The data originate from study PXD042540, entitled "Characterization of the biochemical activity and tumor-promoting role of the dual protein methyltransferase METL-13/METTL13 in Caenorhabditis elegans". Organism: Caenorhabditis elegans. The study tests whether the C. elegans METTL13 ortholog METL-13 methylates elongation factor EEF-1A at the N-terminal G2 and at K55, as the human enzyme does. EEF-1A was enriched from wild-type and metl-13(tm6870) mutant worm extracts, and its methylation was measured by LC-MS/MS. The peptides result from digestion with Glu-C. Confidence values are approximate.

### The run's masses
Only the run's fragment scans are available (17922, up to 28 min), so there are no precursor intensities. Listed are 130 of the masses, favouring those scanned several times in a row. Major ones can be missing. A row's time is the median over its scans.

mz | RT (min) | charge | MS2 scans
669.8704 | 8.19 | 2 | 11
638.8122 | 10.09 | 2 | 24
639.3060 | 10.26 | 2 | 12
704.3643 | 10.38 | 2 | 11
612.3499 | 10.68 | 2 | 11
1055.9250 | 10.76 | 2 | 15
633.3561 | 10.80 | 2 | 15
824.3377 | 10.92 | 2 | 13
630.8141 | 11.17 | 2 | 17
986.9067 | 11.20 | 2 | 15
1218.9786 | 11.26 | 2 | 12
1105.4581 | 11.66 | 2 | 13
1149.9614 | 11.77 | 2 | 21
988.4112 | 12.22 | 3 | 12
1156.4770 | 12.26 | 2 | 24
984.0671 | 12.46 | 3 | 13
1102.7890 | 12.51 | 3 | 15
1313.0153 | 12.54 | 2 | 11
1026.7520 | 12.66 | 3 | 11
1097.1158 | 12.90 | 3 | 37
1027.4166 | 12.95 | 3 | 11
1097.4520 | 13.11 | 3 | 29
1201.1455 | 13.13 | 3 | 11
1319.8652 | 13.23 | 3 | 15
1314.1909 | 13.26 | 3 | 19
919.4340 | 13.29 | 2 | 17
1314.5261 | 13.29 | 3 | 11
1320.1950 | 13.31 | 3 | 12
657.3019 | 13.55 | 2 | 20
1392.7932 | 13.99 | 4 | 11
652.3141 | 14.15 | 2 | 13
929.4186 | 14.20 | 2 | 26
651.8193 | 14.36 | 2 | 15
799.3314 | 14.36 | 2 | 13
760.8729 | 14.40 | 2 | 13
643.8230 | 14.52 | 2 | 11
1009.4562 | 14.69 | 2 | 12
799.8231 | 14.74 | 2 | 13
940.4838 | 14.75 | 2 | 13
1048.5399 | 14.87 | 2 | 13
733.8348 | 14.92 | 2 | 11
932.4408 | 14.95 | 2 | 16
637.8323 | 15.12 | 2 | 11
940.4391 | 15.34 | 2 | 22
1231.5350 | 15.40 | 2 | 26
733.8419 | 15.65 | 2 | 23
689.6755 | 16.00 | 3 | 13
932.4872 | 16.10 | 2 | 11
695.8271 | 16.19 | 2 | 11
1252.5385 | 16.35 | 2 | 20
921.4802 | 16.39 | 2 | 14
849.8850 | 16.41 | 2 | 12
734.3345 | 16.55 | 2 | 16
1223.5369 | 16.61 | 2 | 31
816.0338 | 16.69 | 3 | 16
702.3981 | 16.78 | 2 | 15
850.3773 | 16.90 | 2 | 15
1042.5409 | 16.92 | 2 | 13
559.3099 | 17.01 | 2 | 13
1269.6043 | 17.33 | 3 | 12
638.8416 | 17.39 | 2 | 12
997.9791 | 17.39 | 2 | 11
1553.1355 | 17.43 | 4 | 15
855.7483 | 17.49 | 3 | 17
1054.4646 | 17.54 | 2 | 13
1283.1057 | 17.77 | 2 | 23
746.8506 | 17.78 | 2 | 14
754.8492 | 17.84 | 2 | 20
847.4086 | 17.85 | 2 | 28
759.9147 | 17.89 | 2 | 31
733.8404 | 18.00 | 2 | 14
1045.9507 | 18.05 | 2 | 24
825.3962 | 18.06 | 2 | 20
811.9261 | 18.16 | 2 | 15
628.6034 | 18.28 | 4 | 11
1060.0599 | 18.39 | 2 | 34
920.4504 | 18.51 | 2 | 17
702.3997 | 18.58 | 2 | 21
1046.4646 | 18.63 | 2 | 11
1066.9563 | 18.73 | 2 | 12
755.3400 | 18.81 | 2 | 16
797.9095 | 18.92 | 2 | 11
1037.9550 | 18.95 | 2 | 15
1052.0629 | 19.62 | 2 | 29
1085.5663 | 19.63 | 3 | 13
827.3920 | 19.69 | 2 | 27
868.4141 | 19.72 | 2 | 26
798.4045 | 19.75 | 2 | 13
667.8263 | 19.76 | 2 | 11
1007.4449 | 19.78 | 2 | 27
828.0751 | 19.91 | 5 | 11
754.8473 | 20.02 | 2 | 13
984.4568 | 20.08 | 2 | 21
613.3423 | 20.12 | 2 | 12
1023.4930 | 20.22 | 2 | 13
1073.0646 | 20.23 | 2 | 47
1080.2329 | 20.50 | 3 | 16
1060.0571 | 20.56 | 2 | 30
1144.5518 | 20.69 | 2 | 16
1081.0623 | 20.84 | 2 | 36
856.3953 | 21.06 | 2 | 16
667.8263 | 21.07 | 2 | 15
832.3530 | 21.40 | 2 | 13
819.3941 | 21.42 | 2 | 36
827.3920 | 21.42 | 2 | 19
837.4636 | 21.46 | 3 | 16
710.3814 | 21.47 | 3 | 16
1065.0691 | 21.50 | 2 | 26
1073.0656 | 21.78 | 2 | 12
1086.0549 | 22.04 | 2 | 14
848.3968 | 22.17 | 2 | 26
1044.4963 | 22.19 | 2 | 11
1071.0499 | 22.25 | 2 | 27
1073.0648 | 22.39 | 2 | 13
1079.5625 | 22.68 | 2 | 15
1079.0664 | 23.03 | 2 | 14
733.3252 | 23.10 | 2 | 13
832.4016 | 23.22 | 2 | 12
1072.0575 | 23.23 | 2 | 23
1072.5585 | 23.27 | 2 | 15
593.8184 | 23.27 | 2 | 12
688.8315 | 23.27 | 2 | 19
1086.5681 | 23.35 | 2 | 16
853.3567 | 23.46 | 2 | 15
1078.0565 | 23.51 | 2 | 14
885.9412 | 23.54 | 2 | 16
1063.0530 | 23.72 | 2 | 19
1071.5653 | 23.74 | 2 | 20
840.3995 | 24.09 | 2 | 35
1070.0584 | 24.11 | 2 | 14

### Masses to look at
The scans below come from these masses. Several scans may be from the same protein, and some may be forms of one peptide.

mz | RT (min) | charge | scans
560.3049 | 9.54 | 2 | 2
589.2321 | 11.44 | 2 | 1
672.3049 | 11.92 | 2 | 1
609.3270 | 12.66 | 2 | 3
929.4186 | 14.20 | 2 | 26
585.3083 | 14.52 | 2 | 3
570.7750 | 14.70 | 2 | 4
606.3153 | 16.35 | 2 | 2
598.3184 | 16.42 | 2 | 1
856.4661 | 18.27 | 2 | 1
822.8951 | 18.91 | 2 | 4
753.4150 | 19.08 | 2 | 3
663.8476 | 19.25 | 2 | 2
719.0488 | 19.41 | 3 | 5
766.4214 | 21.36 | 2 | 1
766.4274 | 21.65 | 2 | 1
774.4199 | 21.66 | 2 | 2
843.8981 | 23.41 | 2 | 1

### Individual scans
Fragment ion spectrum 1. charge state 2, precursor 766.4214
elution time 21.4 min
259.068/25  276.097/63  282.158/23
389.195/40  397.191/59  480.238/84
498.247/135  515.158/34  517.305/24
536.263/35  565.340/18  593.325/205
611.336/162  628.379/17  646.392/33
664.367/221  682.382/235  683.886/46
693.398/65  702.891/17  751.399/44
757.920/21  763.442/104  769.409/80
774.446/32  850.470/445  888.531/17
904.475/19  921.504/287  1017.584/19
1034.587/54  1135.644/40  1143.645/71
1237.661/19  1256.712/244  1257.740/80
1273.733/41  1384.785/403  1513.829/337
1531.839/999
Peaks accounted for: 536.263 y4, 664.367 y5 +K, 763.442 y6 +V, 850.470 y7 +S, 921.504 y8 +A, 1034.587 y9 +L, 1135.644 y10 +T, 498.247 b5, 611.336 b6 +L, 682.382 b7 +A, 769.409 b8 +S, 1143.645 b11 +VKF, 1256.712 b12 +I, 1384.785 b13 +Q, 904.475 y8-NH3, 480.238 b5-H2O, 593.325 b6-H2O, 751.399 b8-H2O, 683.886 b13-H2O++, 757.920 p-NH3++, 1531.839 p
First choice: [+26.0157]-LAADTLASVKFIQE
Posterior probability: 85%
Other contenders: none
From: Eukaryotic peptide chain release factor subunit 1 (erfa-1, O16520)

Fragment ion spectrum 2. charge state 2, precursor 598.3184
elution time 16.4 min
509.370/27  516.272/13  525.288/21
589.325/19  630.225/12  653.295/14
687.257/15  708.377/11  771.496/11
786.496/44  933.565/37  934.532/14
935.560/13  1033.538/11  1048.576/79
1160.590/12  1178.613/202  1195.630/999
Peaks accounted for: 687.257 y6, 786.496 b7, 933.565 b8 +F, 1048.576 b9 +D, 516.272 b9-NH3++, 589.325 p-H2O++, 1195.630 p
First choice: [+26.0157]-KKLIGGYFDE
Posterior probability: 30%
Other contenders: none
From: Eukaryotic peptide chain release factor subunit 1 (erfa-1, O16520), if the peptide is right

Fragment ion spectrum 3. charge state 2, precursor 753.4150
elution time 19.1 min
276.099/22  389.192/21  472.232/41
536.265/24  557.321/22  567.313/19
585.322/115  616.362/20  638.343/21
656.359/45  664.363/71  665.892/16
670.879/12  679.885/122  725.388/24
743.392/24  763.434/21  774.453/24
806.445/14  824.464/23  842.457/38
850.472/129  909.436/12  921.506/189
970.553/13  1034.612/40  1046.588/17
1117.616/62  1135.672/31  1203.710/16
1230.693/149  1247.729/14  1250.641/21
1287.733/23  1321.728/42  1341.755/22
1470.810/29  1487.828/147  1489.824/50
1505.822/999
Relative to scan 1, the neutral mass is about 26.01 Da lighter. The peaks in common include scan 1's y4, y5, y6, y7 and y8. Shifted by that mass: that scan's b5 to 472.232, b6 to 585.322, b7 to 656.359, b8 to 743.392, b11 to 1117.616.
Peaks accounted for: 536.265 y4, 664.363 y5 +K, 763.434 y6 +V, 850.472 y7 +S, 921.506 y8 +A, 1250.641 y11 +DTL, 472.232 b5, 585.322 b6 +L, 656.359 b7 +A, 743.392 b8 +S, 842.457 b9 +V, 970.553 b10 +K, 1117.616 b11 +F, 1230.693 b12 +I, 679.885 b13++ +Q, 567.313 b6-H2O, 638.343 b7-H2O, 725.388 b8-H2O, 1341.755 b13-NH3, 670.879 b13-H2O++, 1505.822 p
First choice: LAADTLASVKFIQE
Posterior probability: 99%
Other contenders: none
From: Eukaryotic peptide chain release factor subunit 1 (erfa-1, O16520)

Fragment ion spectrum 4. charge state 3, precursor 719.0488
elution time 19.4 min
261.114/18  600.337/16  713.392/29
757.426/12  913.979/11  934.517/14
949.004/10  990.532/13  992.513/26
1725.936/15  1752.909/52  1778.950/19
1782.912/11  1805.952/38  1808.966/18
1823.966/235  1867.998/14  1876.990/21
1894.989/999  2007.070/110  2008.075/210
Peaks accounted for: 713.392 y13++, 913.979 y17++, 992.513 b9, 1752.909 b16, 1823.966 b17 +A, 1894.989 b18 +A, 2008.075 b19 +L, 1808.966 y17-H2O, 1805.952 b17-H2O, 1876.990 b18-H2O
First choice: ISQDTGKYVFGVKDTLAALE
Posterior probability: 90%
Other contenders: none
From: Eukaryotic peptide chain release factor subunit 1 (erfa-1, O16520)

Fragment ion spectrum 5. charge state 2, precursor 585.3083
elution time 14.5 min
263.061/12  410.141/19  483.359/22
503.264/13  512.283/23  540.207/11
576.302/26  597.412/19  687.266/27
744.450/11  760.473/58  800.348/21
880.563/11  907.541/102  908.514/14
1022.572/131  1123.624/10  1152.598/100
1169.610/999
Peaks accounted for: 687.266 y6, 800.348 y7 +I, 483.359 b4, 597.412 b6 +GG, 760.473 b7 +Y, 907.541 b8 +F, 1022.572 b9 +D, 576.302 p-H2O++
First choice: KKLIGGYFDE
Posterior probability: 99%
Other contenders: none
From: Eukaryotic peptide chain release factor subunit 1 (erfa-1, O16520)

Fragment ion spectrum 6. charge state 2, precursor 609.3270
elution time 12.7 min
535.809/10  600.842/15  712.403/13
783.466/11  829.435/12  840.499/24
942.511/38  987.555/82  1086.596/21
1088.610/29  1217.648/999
Peaks accounted for: 987.555 y9, 1086.596 y10 +V, 829.435 b8, 942.511 b9 +I, 535.809 b10++ +K
First choice: MVGGLDKQIKE
Posterior probability: 90%
Other contenders: none
From: 26S proteasome regulatory subunit 8 (rpt-6, Q9XTT9)

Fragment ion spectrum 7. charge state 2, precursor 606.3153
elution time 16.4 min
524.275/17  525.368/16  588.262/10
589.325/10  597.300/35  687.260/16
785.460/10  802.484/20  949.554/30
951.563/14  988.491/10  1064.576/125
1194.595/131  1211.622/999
Peaks accounted for: 687.260 y6, 525.368 b4, 802.484 b7 +GGY, 949.554 b8 +F, 1064.576 b9 +D, 785.460 b7-NH3, 524.275 b9-NH3++, 1211.622 p
First choice: [+42.0106]-KKLIGGYFDE
Posterior probability: 35%
Other contenders: none
From: Eukaryotic peptide chain release factor subunit 1 (erfa-1, O16520), if the peptide is right

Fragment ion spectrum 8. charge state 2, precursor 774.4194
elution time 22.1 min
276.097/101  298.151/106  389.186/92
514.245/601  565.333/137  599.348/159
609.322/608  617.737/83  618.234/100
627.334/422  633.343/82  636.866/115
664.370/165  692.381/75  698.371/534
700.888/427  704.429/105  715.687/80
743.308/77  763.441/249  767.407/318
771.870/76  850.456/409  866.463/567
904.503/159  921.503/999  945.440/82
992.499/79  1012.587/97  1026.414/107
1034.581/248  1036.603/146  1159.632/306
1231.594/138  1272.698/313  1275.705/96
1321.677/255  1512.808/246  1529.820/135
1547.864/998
Compared with scan 3, the neutral mass is about 42.01 Da heavier. The peaks in common include that scan's y5, y6, y7 and y8. Shifted by that mass: scan 3's b5 to 514.245, b6 to 627.334, b7 to 698.371, b11 to 1159.632, b12 to 1272.698.
Peaks accounted for: 664.370 y5, 763.441 y6 +V, 850.456 y7 +S, 921.503 y8 +A, 1034.581 y9 +L, 1321.677 y12 +ADT, 514.245 b5, 627.334 b6 +L, 698.371 b7 +A, 1012.587 b10 +SVK, 1159.632 b11 +F, 1272.698 b12 +I, 636.866 b12++, 700.888 b13++ +Q, 609.322 b6-H2O, 767.407 b8-H2O, 866.463 b9-H2O, 692.381 b13-NH3++
First choice: [+42.0106]-LAADTLASVKFIQE
Posterior probability: 75%
Other contenders: none
From: Eukaryotic peptide chain release factor subunit 1 (erfa-1, O16520), if the peptide is right

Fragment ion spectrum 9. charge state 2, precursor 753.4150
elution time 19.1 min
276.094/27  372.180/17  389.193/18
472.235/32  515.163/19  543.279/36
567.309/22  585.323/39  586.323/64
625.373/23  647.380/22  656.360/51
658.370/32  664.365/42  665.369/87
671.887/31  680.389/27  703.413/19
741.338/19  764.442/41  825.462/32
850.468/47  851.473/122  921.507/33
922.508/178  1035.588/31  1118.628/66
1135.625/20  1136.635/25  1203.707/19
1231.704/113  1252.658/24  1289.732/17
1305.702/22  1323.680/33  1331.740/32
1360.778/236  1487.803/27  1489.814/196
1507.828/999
Same precursor as scan 3 and at about the same time. Recurring here: that scan's b5, b6, b7, y5, y7 and y8.
Peaks accounted for: 664.365 y5, 850.468 y7 +SV, 921.507 y8 +A, 1135.625 y10 +TL, 472.235 b5, 585.323 b6 +L, 656.360 b7 +A, 372.180 y3-NH3, 1118.628 y10-NH3, 567.309 b6-H2O, 1136.635 y10 iso1
First choice: LAADTLASVKFIQE
Posterior probability: 90%
Other contenders: none
From: Eukaryotic peptide chain release factor subunit 1 (erfa-1, O16520)

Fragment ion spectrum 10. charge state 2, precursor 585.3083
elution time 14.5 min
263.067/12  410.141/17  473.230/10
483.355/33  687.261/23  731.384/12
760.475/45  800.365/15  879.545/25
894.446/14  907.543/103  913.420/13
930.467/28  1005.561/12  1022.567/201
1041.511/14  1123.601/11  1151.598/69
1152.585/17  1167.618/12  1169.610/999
The same precursor as scan 5 and at about the same time. The peaks in common include that scan's b7, b8, b9 and y6.
Peaks accounted for: 687.261 y6, 913.420 y8 +LI, 1041.511 y9 +K, 760.475 b7, 907.543 b8 +F, 1022.567 b9 +D, 879.545 a8
First choice: KKLIGGYFDE
Posterior probability: 99%
Other contenders: none
From: Eukaryotic peptide chain release factor subunit 1 (erfa-1, O16520)

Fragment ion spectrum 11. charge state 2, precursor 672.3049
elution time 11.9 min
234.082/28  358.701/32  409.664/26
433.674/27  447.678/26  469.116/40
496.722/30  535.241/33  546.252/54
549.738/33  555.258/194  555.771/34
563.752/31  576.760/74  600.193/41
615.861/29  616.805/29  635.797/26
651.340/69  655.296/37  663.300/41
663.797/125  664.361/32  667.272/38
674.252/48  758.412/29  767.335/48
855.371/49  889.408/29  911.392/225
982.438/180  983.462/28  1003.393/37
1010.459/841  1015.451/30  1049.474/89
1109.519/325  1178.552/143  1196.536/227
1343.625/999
Peaks accounted for: 767.335 b8, 911.392 b10 +SG, 1010.459 b11 +V, 1109.519 b12 +V, 555.258 b12++, 1196.536 b13 +S, 496.722 b11-H2O++, 546.252 b12-H2O++, 1178.552 b13-H2O, 663.300 p-H2O++, 663.797 p-NH3++
First choice: TDHVAAGDSGVVSE
Posterior probability: 90%
Other contenders: none
From: KH domain-containing protein akap-1 (akap-1, Q09285)

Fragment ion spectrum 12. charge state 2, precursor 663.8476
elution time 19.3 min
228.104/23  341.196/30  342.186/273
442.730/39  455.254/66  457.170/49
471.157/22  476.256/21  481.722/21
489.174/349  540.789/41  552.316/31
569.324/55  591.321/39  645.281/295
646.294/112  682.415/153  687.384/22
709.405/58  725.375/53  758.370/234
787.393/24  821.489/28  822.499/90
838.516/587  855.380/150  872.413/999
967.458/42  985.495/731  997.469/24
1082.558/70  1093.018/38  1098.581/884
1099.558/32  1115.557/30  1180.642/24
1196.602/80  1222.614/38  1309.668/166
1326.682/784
Peaks accounted for: 645.281 y5, 758.370 y6 +L, 872.413 y7 +N, 985.495 y8 +L, 1098.581 y9 +L, 682.415 b6, 838.516 b7 +R, 855.380 y7-NH3, 540.789 y9-H2O++, 821.489 b7-NH3
First choice: DILLNLRPDEE
Posterior probability: 99%
Other contenders: none
From: Eukaryotic peptide chain release factor subunit 1 (erfa-1, O16520)

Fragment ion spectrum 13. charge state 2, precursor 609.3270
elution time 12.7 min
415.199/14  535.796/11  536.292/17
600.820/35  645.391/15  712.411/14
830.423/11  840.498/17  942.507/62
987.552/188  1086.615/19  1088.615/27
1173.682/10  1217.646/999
Same precursor as scan 6 and at about the same time. Shared peaks include that scan's b9, b10++, y9 and y10.
Peaks accounted for: 645.391 y5, 987.552 y9, 1086.615 y10 +V, 942.507 b9, 535.796 b10++ +K, 600.820 p-NH3++
First choice: MVGGLDKQIKE
Posterior probability: 99%
Other contenders: none
From: 26S proteasome regulatory subunit 8 (rpt-6, Q9XTT9)

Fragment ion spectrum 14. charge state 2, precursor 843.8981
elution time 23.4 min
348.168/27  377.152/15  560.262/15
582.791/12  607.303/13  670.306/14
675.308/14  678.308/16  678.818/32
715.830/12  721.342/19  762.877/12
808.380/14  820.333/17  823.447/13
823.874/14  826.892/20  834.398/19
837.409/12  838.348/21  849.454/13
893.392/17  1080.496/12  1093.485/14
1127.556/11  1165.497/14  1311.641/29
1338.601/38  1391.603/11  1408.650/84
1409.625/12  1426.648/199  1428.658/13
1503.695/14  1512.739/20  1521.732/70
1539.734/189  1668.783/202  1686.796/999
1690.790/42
Peaks accounted for: 607.303 y6, 721.342 y7 +N, 849.454 y8 +K, 1311.641 y12, 838.348 b6, 1080.496 b8 +KN, 678.308 b11++ +FGA, 1426.648 b12 +A, 1539.734 b13 +L, 820.333 b6-H2O, 1338.601 b11-NH3, 1408.650 b12-H2O, 1409.625 b12-NH3, 1521.732 b13-H2O, 348.168 a2
First choice: [+42.0106]-WFANNYKNFGAALE
Posterior probability: 85%
Other contenders: none
From: Eukaryotic peptide chain release factor subunit 1 (erfa-1, O16520)

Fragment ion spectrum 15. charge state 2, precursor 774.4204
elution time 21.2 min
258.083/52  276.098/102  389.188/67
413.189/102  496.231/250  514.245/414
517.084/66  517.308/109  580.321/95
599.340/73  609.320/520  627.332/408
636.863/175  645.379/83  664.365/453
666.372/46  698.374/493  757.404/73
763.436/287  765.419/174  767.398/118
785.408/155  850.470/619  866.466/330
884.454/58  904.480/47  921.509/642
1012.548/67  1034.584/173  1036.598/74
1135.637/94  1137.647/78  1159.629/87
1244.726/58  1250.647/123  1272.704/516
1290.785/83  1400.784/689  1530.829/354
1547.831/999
Relative to scan 3, this peptide measures about 42.01 Da heavier. Recurring here: that scan's y5, y6, y7, y8 and y11. Shifted by that mass: that scan's b5 to 514.245, b6 to 627.332, b7 to 698.374, b8 to 785.408, b10 to 1012.548.
Peaks accounted for: 664.365 y5, 763.436 y6 +V, 850.470 y7 +S, 921.509 y8 +A, 1034.584 y9 +L, 1135.637 y10 +T, 1250.647 y11 +D, 514.245 b5, 627.332 b6 +L, 698.374 b7 +A, 785.408 b8 +S, 1012.548 b10 +VK, 1159.629 b11 +F, 580.321 b11++, 1272.704 b12 +I, 636.863 b12++, 1400.784 b13 +Q, 904.480 y8-NH3, 496.231 b5-H2O, 609.320 b6-H2O, 767.398 b8-H2O, 866.466 b9-H2O, 599.340 a6, 757.404 a8, 1244.726 a12, 765.419 p-H2O++, 1547.831 p
First choice: [+42.0106]-LAADTLASVKFIQE
Posterior probability: 65%
Other contenders: none
From: Eukaryotic peptide chain release factor subunit 1 (erfa-1, O16520), if the peptide is right

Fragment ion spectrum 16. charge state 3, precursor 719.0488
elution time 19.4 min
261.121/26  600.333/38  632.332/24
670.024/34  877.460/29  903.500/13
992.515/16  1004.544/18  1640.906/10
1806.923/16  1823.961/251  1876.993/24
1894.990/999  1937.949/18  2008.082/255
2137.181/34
Same precursor as scan 4 and at about the same time. Shared peaks include that scan's b9, b17, b18 and b19.
Peaks accounted for: 992.515 b9, 1823.961 b17, 1894.990 b18 +A, 2008.082 b19 +L, 1004.544 b19++, 1806.923 b17-NH3, 1876.993 b18-H2O
First choice: ISQDTGKYVFGVKDTLAALE
Posterior probability: 60%
Other contenders: none
From: Eukaryotic peptide chain release factor subunit 1 (erfa-1, O16520), if the peptide is right

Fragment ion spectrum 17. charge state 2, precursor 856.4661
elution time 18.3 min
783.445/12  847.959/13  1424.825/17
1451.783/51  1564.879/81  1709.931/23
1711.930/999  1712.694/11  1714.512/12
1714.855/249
Peaks accounted for: 1451.783 b14, 1564.879 b15 +L, 847.959 p-NH3++, 1711.930 p
First choice: TGKYVFGVKDTLAALE
Posterior probability: 60%
Other contenders: none
From: Eukaryotic peptide chain release factor subunit 1 (erfa-1, O16520), if the peptide is right

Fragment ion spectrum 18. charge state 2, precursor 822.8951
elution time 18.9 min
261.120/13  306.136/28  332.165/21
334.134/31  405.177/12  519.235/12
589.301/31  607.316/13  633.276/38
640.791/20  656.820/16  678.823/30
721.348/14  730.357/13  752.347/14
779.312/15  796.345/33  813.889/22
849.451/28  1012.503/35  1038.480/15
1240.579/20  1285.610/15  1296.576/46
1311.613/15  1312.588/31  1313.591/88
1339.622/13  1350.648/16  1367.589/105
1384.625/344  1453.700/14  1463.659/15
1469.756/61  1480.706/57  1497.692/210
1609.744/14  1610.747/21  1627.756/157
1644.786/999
Compared with scan 14, the neutral mass is about 42.01 Da lighter. Shared peaks include scan 14's y6, y7, y8 and y12. Moved by the same mass: scan 14's b6 to 796.345, b8 to 1038.480, b12 to 1384.625.
Peaks accounted for: 607.316 y6, 721.348 y7 +N, 849.451 y8 +K, 1012.503 y9 +Y, 1240.579 y11 +NN, 1311.613 y12 +A, 519.235 b4, 633.276 b5 +N, 796.345 b6 +Y, 1038.480 b8 +KN, 1313.591 b11 +FGA, 1384.625 b12 +A, 589.301 y6-H2O, 779.312 b6-NH3, 1296.576 b11-NH3, 1480.706 b13-NH3, 1285.610 a11, 813.889 p-H2O++
First choice: WFANNYKNFGAALE
Posterior probability: 99%
Other contenders: none
From: Eukaryotic peptide chain release factor subunit 1 (erfa-1, O16520)

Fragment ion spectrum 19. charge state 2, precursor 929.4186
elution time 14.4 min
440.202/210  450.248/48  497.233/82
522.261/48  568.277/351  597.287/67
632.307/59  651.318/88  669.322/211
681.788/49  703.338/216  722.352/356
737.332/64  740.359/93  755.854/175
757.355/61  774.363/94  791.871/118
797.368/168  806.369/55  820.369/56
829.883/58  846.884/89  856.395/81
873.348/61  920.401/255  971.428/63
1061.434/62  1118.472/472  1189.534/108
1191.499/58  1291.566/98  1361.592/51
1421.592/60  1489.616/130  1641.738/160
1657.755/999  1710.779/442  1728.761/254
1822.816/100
Peaks accounted for: 632.307 y5, 703.338 y6 +A, 774.363 y7 +A, 1061.434 y10 +GDD, 1118.472 y11 +G, 1361.592 y14 +ATA, 1657.755 y18, 1728.761 y19 +A, 497.233 b6, 568.277 b7 +A, 669.322 b8 +T, 740.359 b9 +A, 797.368 b10 +G, 806.369 b18++, 1710.779 b19 +V, 757.355 y7-NH3, 820.369 y18-H2O++, 856.395 y19-NH3++, 651.318 b8-H2O, 722.352 b9-H2O, 846.884 b19-H2O++, 920.401 p-H2O++
First choice: [+42.0106]-SAPAAGATAGGDDAADRNVE
Posterior probability: 99%
Other contenders: none
From: Eukaryotic peptide chain release factor subunit 1 (erfa-1, O16520)

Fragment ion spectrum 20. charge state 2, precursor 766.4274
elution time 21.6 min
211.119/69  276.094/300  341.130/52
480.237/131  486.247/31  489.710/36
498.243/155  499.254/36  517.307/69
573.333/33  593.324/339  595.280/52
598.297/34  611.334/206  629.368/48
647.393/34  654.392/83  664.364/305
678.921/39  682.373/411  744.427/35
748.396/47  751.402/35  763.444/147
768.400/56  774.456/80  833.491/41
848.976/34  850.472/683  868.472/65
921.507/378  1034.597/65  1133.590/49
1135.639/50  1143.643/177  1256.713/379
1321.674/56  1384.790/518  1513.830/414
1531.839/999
Same precursor as scan 1 and at about the same time. The peaks in common include that scan's b12, b13, y5, y6, y7, y8, y9 and y10.
Peaks accounted for: 664.364 y5, 763.444 y6 +V, 850.472 y7 +S, 921.507 y8 +A, 1034.597 y9 +L, 1135.639 y10 +T, 1321.674 y12 +AD, 611.334 b6, 682.373 b7 +A, 868.472 b9 +SV, 1143.643 b11 +KF, 1256.713 b12 +I, 1384.790 b13 +Q, 480.237 b5-H2O, 593.324 b6-H2O, 751.402 b8-H2O, 1531.839 p
First choice: [+26.0157]-LAADTLASVKFIQE
Posterior probability: 65%
Other contenders: none
From: Eukaryotic peptide chain release factor subunit 1 (erfa-1, O16520), if the peptide is right

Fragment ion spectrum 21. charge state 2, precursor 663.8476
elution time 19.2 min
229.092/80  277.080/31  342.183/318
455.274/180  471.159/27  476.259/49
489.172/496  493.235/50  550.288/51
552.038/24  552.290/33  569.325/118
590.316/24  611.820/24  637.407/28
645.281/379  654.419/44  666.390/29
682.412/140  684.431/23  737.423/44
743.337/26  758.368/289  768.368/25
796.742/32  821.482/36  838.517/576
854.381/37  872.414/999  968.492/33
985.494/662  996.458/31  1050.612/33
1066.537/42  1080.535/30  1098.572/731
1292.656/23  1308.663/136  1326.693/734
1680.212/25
Same precursor as scan 12 and at about the same time. The peaks in common include that scan's b6, b7, y5, y6, y7, y8 and y9.
Peaks accounted for: 645.281 y5, 758.368 y6 +L, 872.414 y7 +N, 985.494 y8 +L, 1098.572 y9 +L, 569.325 b5, 682.412 b6 +L, 838.517 b7 +R, 1050.612 b9 +PD, 590.316 b10++ +E, 821.482 b7-NH3, 654.419 a6, 1326.693 p
First choice: DILLNLRPDEE
Posterior probability: 99%
Other contenders: none
From: Eukaryotic peptide chain release factor subunit 1 (erfa-1, O16520)

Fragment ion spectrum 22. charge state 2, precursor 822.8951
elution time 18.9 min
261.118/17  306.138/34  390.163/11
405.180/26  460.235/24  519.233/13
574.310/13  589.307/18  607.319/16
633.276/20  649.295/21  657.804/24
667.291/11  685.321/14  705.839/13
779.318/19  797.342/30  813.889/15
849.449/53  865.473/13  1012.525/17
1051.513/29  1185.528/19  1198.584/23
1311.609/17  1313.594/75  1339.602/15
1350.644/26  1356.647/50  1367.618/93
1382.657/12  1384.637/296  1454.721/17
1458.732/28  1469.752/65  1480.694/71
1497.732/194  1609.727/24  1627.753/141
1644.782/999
The same precursor as scan 18 and at about the same time. Shared peaks include scan 18's b4, b5, b11, b12, y6, y8, y9 and y12.
Peaks accounted for: 460.235 y5, 607.319 y6 +F, 849.449 y8 +KN, 1012.525 y9 +Y, 1311.609 y12 +ANN, 519.233 b4, 633.276 b5 +N, 1185.528 b9, 1313.594 b11 +GA, 1384.637 b12 +A, 1497.732 b13 +L, 589.307 y6-H2O, 779.318 b6-NH3, 1367.618 b12-NH3, 1480.694 b13-NH3, 1356.647 a12, 813.889 p-H2O++, 1644.782 p
First choice: WFANNYKNFGAALE
Posterior probability: 99%
Other contenders: none
From: Eukaryotic peptide chain release factor subunit 1 (erfa-1, O16520)

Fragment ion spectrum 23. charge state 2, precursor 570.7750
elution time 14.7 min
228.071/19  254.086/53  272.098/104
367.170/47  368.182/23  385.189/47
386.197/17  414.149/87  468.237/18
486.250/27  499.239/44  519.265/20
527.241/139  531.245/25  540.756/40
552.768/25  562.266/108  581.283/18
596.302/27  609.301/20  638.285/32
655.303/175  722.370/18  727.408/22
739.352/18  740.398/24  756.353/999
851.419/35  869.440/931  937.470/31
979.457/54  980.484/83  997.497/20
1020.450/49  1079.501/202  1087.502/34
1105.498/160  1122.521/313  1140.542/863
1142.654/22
Peaks accounted for: none
First choice: none found

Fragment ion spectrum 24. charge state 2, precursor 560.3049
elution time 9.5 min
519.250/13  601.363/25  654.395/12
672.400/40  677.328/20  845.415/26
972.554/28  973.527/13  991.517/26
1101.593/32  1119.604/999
Peaks accounted for: 601.363 y6, 672.400 y7 +A, 972.554 y10 +GDK, 519.250 b5, 677.328 b7 +SA, 845.415 b9 +PA, 973.527 b10 +K, 654.395 y7-H2O
First choice: FGDKASAPAKK
Posterior probability: 90%
Other contenders: none
From: Zinc finger protein dpff-1 (dpff-1, Q09477)

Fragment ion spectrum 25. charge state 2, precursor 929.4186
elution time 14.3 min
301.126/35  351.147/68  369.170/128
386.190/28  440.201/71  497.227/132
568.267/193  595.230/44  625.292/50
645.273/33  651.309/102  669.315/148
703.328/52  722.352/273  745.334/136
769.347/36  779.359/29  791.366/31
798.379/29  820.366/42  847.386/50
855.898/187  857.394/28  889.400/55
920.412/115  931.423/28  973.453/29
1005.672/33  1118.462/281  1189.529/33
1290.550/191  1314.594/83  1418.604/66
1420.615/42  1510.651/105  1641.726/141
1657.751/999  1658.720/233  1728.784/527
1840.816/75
The same precursor as scan 19 and at about the same time. The peaks in common include scan 19's b6, b7, b8, y6, y11, y18 and y19.
Peaks accounted for: 703.328 y6, 889.400 y8 +DA, 1118.462 y11 +GGD, 1189.529 y12 +A, 1290.550 y13 +T, 1418.604 y15 +GA, 745.334 y16++ +A, 1657.751 y18 +PA, 1728.784 y19 +A, 369.170 b4, 497.227 b6 +AG, 568.267 b7 +A, 669.315 b8 +T, 855.898 b19++, 820.366 y18-H2O++, 651.309 b8-H2O, 722.352 b9-H2O, 779.359 b10-H2O, 847.386 b19-NH3++, 920.412 p-H2O++
First choice: [+42.0106]-SAPAAGATAGGDDAADRNVE
Posterior probability: 99%
Other contenders: none
From: Eukaryotic peptide chain release factor subunit 1 (erfa-1, O16520)

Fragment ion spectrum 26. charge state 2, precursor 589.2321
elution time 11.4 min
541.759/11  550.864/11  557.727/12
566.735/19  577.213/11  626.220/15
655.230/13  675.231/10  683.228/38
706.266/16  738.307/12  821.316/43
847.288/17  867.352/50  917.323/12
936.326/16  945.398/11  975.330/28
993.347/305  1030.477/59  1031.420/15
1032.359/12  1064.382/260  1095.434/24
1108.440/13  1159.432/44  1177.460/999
Peaks accounted for: 706.266 y5, 936.326 y7 +DD, 993.347 y8 +G, 1064.382 y9 +A, 738.307 b7, 867.352 b8 +E, 975.330 y8-H2O, 1177.460 p
First choice: LAGDDEHEYE
Posterior probability: 99%
Other contenders: none
From: DNA/RNA-binding protein Kin17 WH-like domain-containing protein (dxbp-1, Q9XWF2)

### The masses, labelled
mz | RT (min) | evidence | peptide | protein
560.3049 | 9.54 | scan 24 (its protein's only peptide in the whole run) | FGDKASAPAKK | dpff-1 (rests on one peptide)
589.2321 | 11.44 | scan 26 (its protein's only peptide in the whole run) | LAGDDEHEYE | dxbp-1 (rests on one peptide)
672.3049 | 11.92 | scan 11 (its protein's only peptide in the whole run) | TDHVAAGDSGVVSE | akap-1 (rests on one peptide)
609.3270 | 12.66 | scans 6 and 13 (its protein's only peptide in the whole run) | MVGGLDKQIKE | rpt-6 (rests on one peptide)
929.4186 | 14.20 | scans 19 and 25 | [+42.0106]-SAPAAGATAGGDDAADRNVE | erfa-1
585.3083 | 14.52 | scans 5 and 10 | KKLIGGYFDE | erfa-1
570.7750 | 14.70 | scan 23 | unassigned | -
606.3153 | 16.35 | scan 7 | [+42.0106]-KKLIGGYFDE (only a guess) | erfa-1, if the peptide is right
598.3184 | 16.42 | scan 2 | [+26.0157]-KKLIGGYFDE (only a guess) | erfa-1, if the peptide is right
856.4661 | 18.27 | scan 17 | TGKYVFGVKDTLAALE (uncertain) | erfa-1, if the peptide is right
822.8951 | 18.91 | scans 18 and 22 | WFANNYKNFGAALE | erfa-1
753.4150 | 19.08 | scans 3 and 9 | LAADTLASVKFIQE | erfa-1
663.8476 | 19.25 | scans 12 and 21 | DILLNLRPDEE | erfa-1
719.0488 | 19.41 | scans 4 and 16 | ISQDTGKYVFGVKDTLAALE | erfa-1
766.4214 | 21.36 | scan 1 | [+26.0157]-LAADTLASVKFIQE | erfa-1
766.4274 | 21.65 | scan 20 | [+26.0157]-LAADTLASVKFIQE (uncertain) | erfa-1, if the peptide is right
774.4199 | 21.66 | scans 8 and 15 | [+42.0106]-LAADTLASVKFIQE (uncertain) | erfa-1, if the peptide is right
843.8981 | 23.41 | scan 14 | [+42.0106]-WFANNYKNFGAALE | erfa-1

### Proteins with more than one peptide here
- Scans 1, 3, 4, 5, 9, 10, 12, 14, 18, 19, 21, 22 and 25: 6 peptides of Eukaryotic peptide chain release factor subunit 1 (erfa-1, O16520). These scans cover residues 2-21, 278-321, 348-358 and 384-397 of its 593 residues. Scans 2, 7, 8, 15, 16, 17 and 20 may belong here too.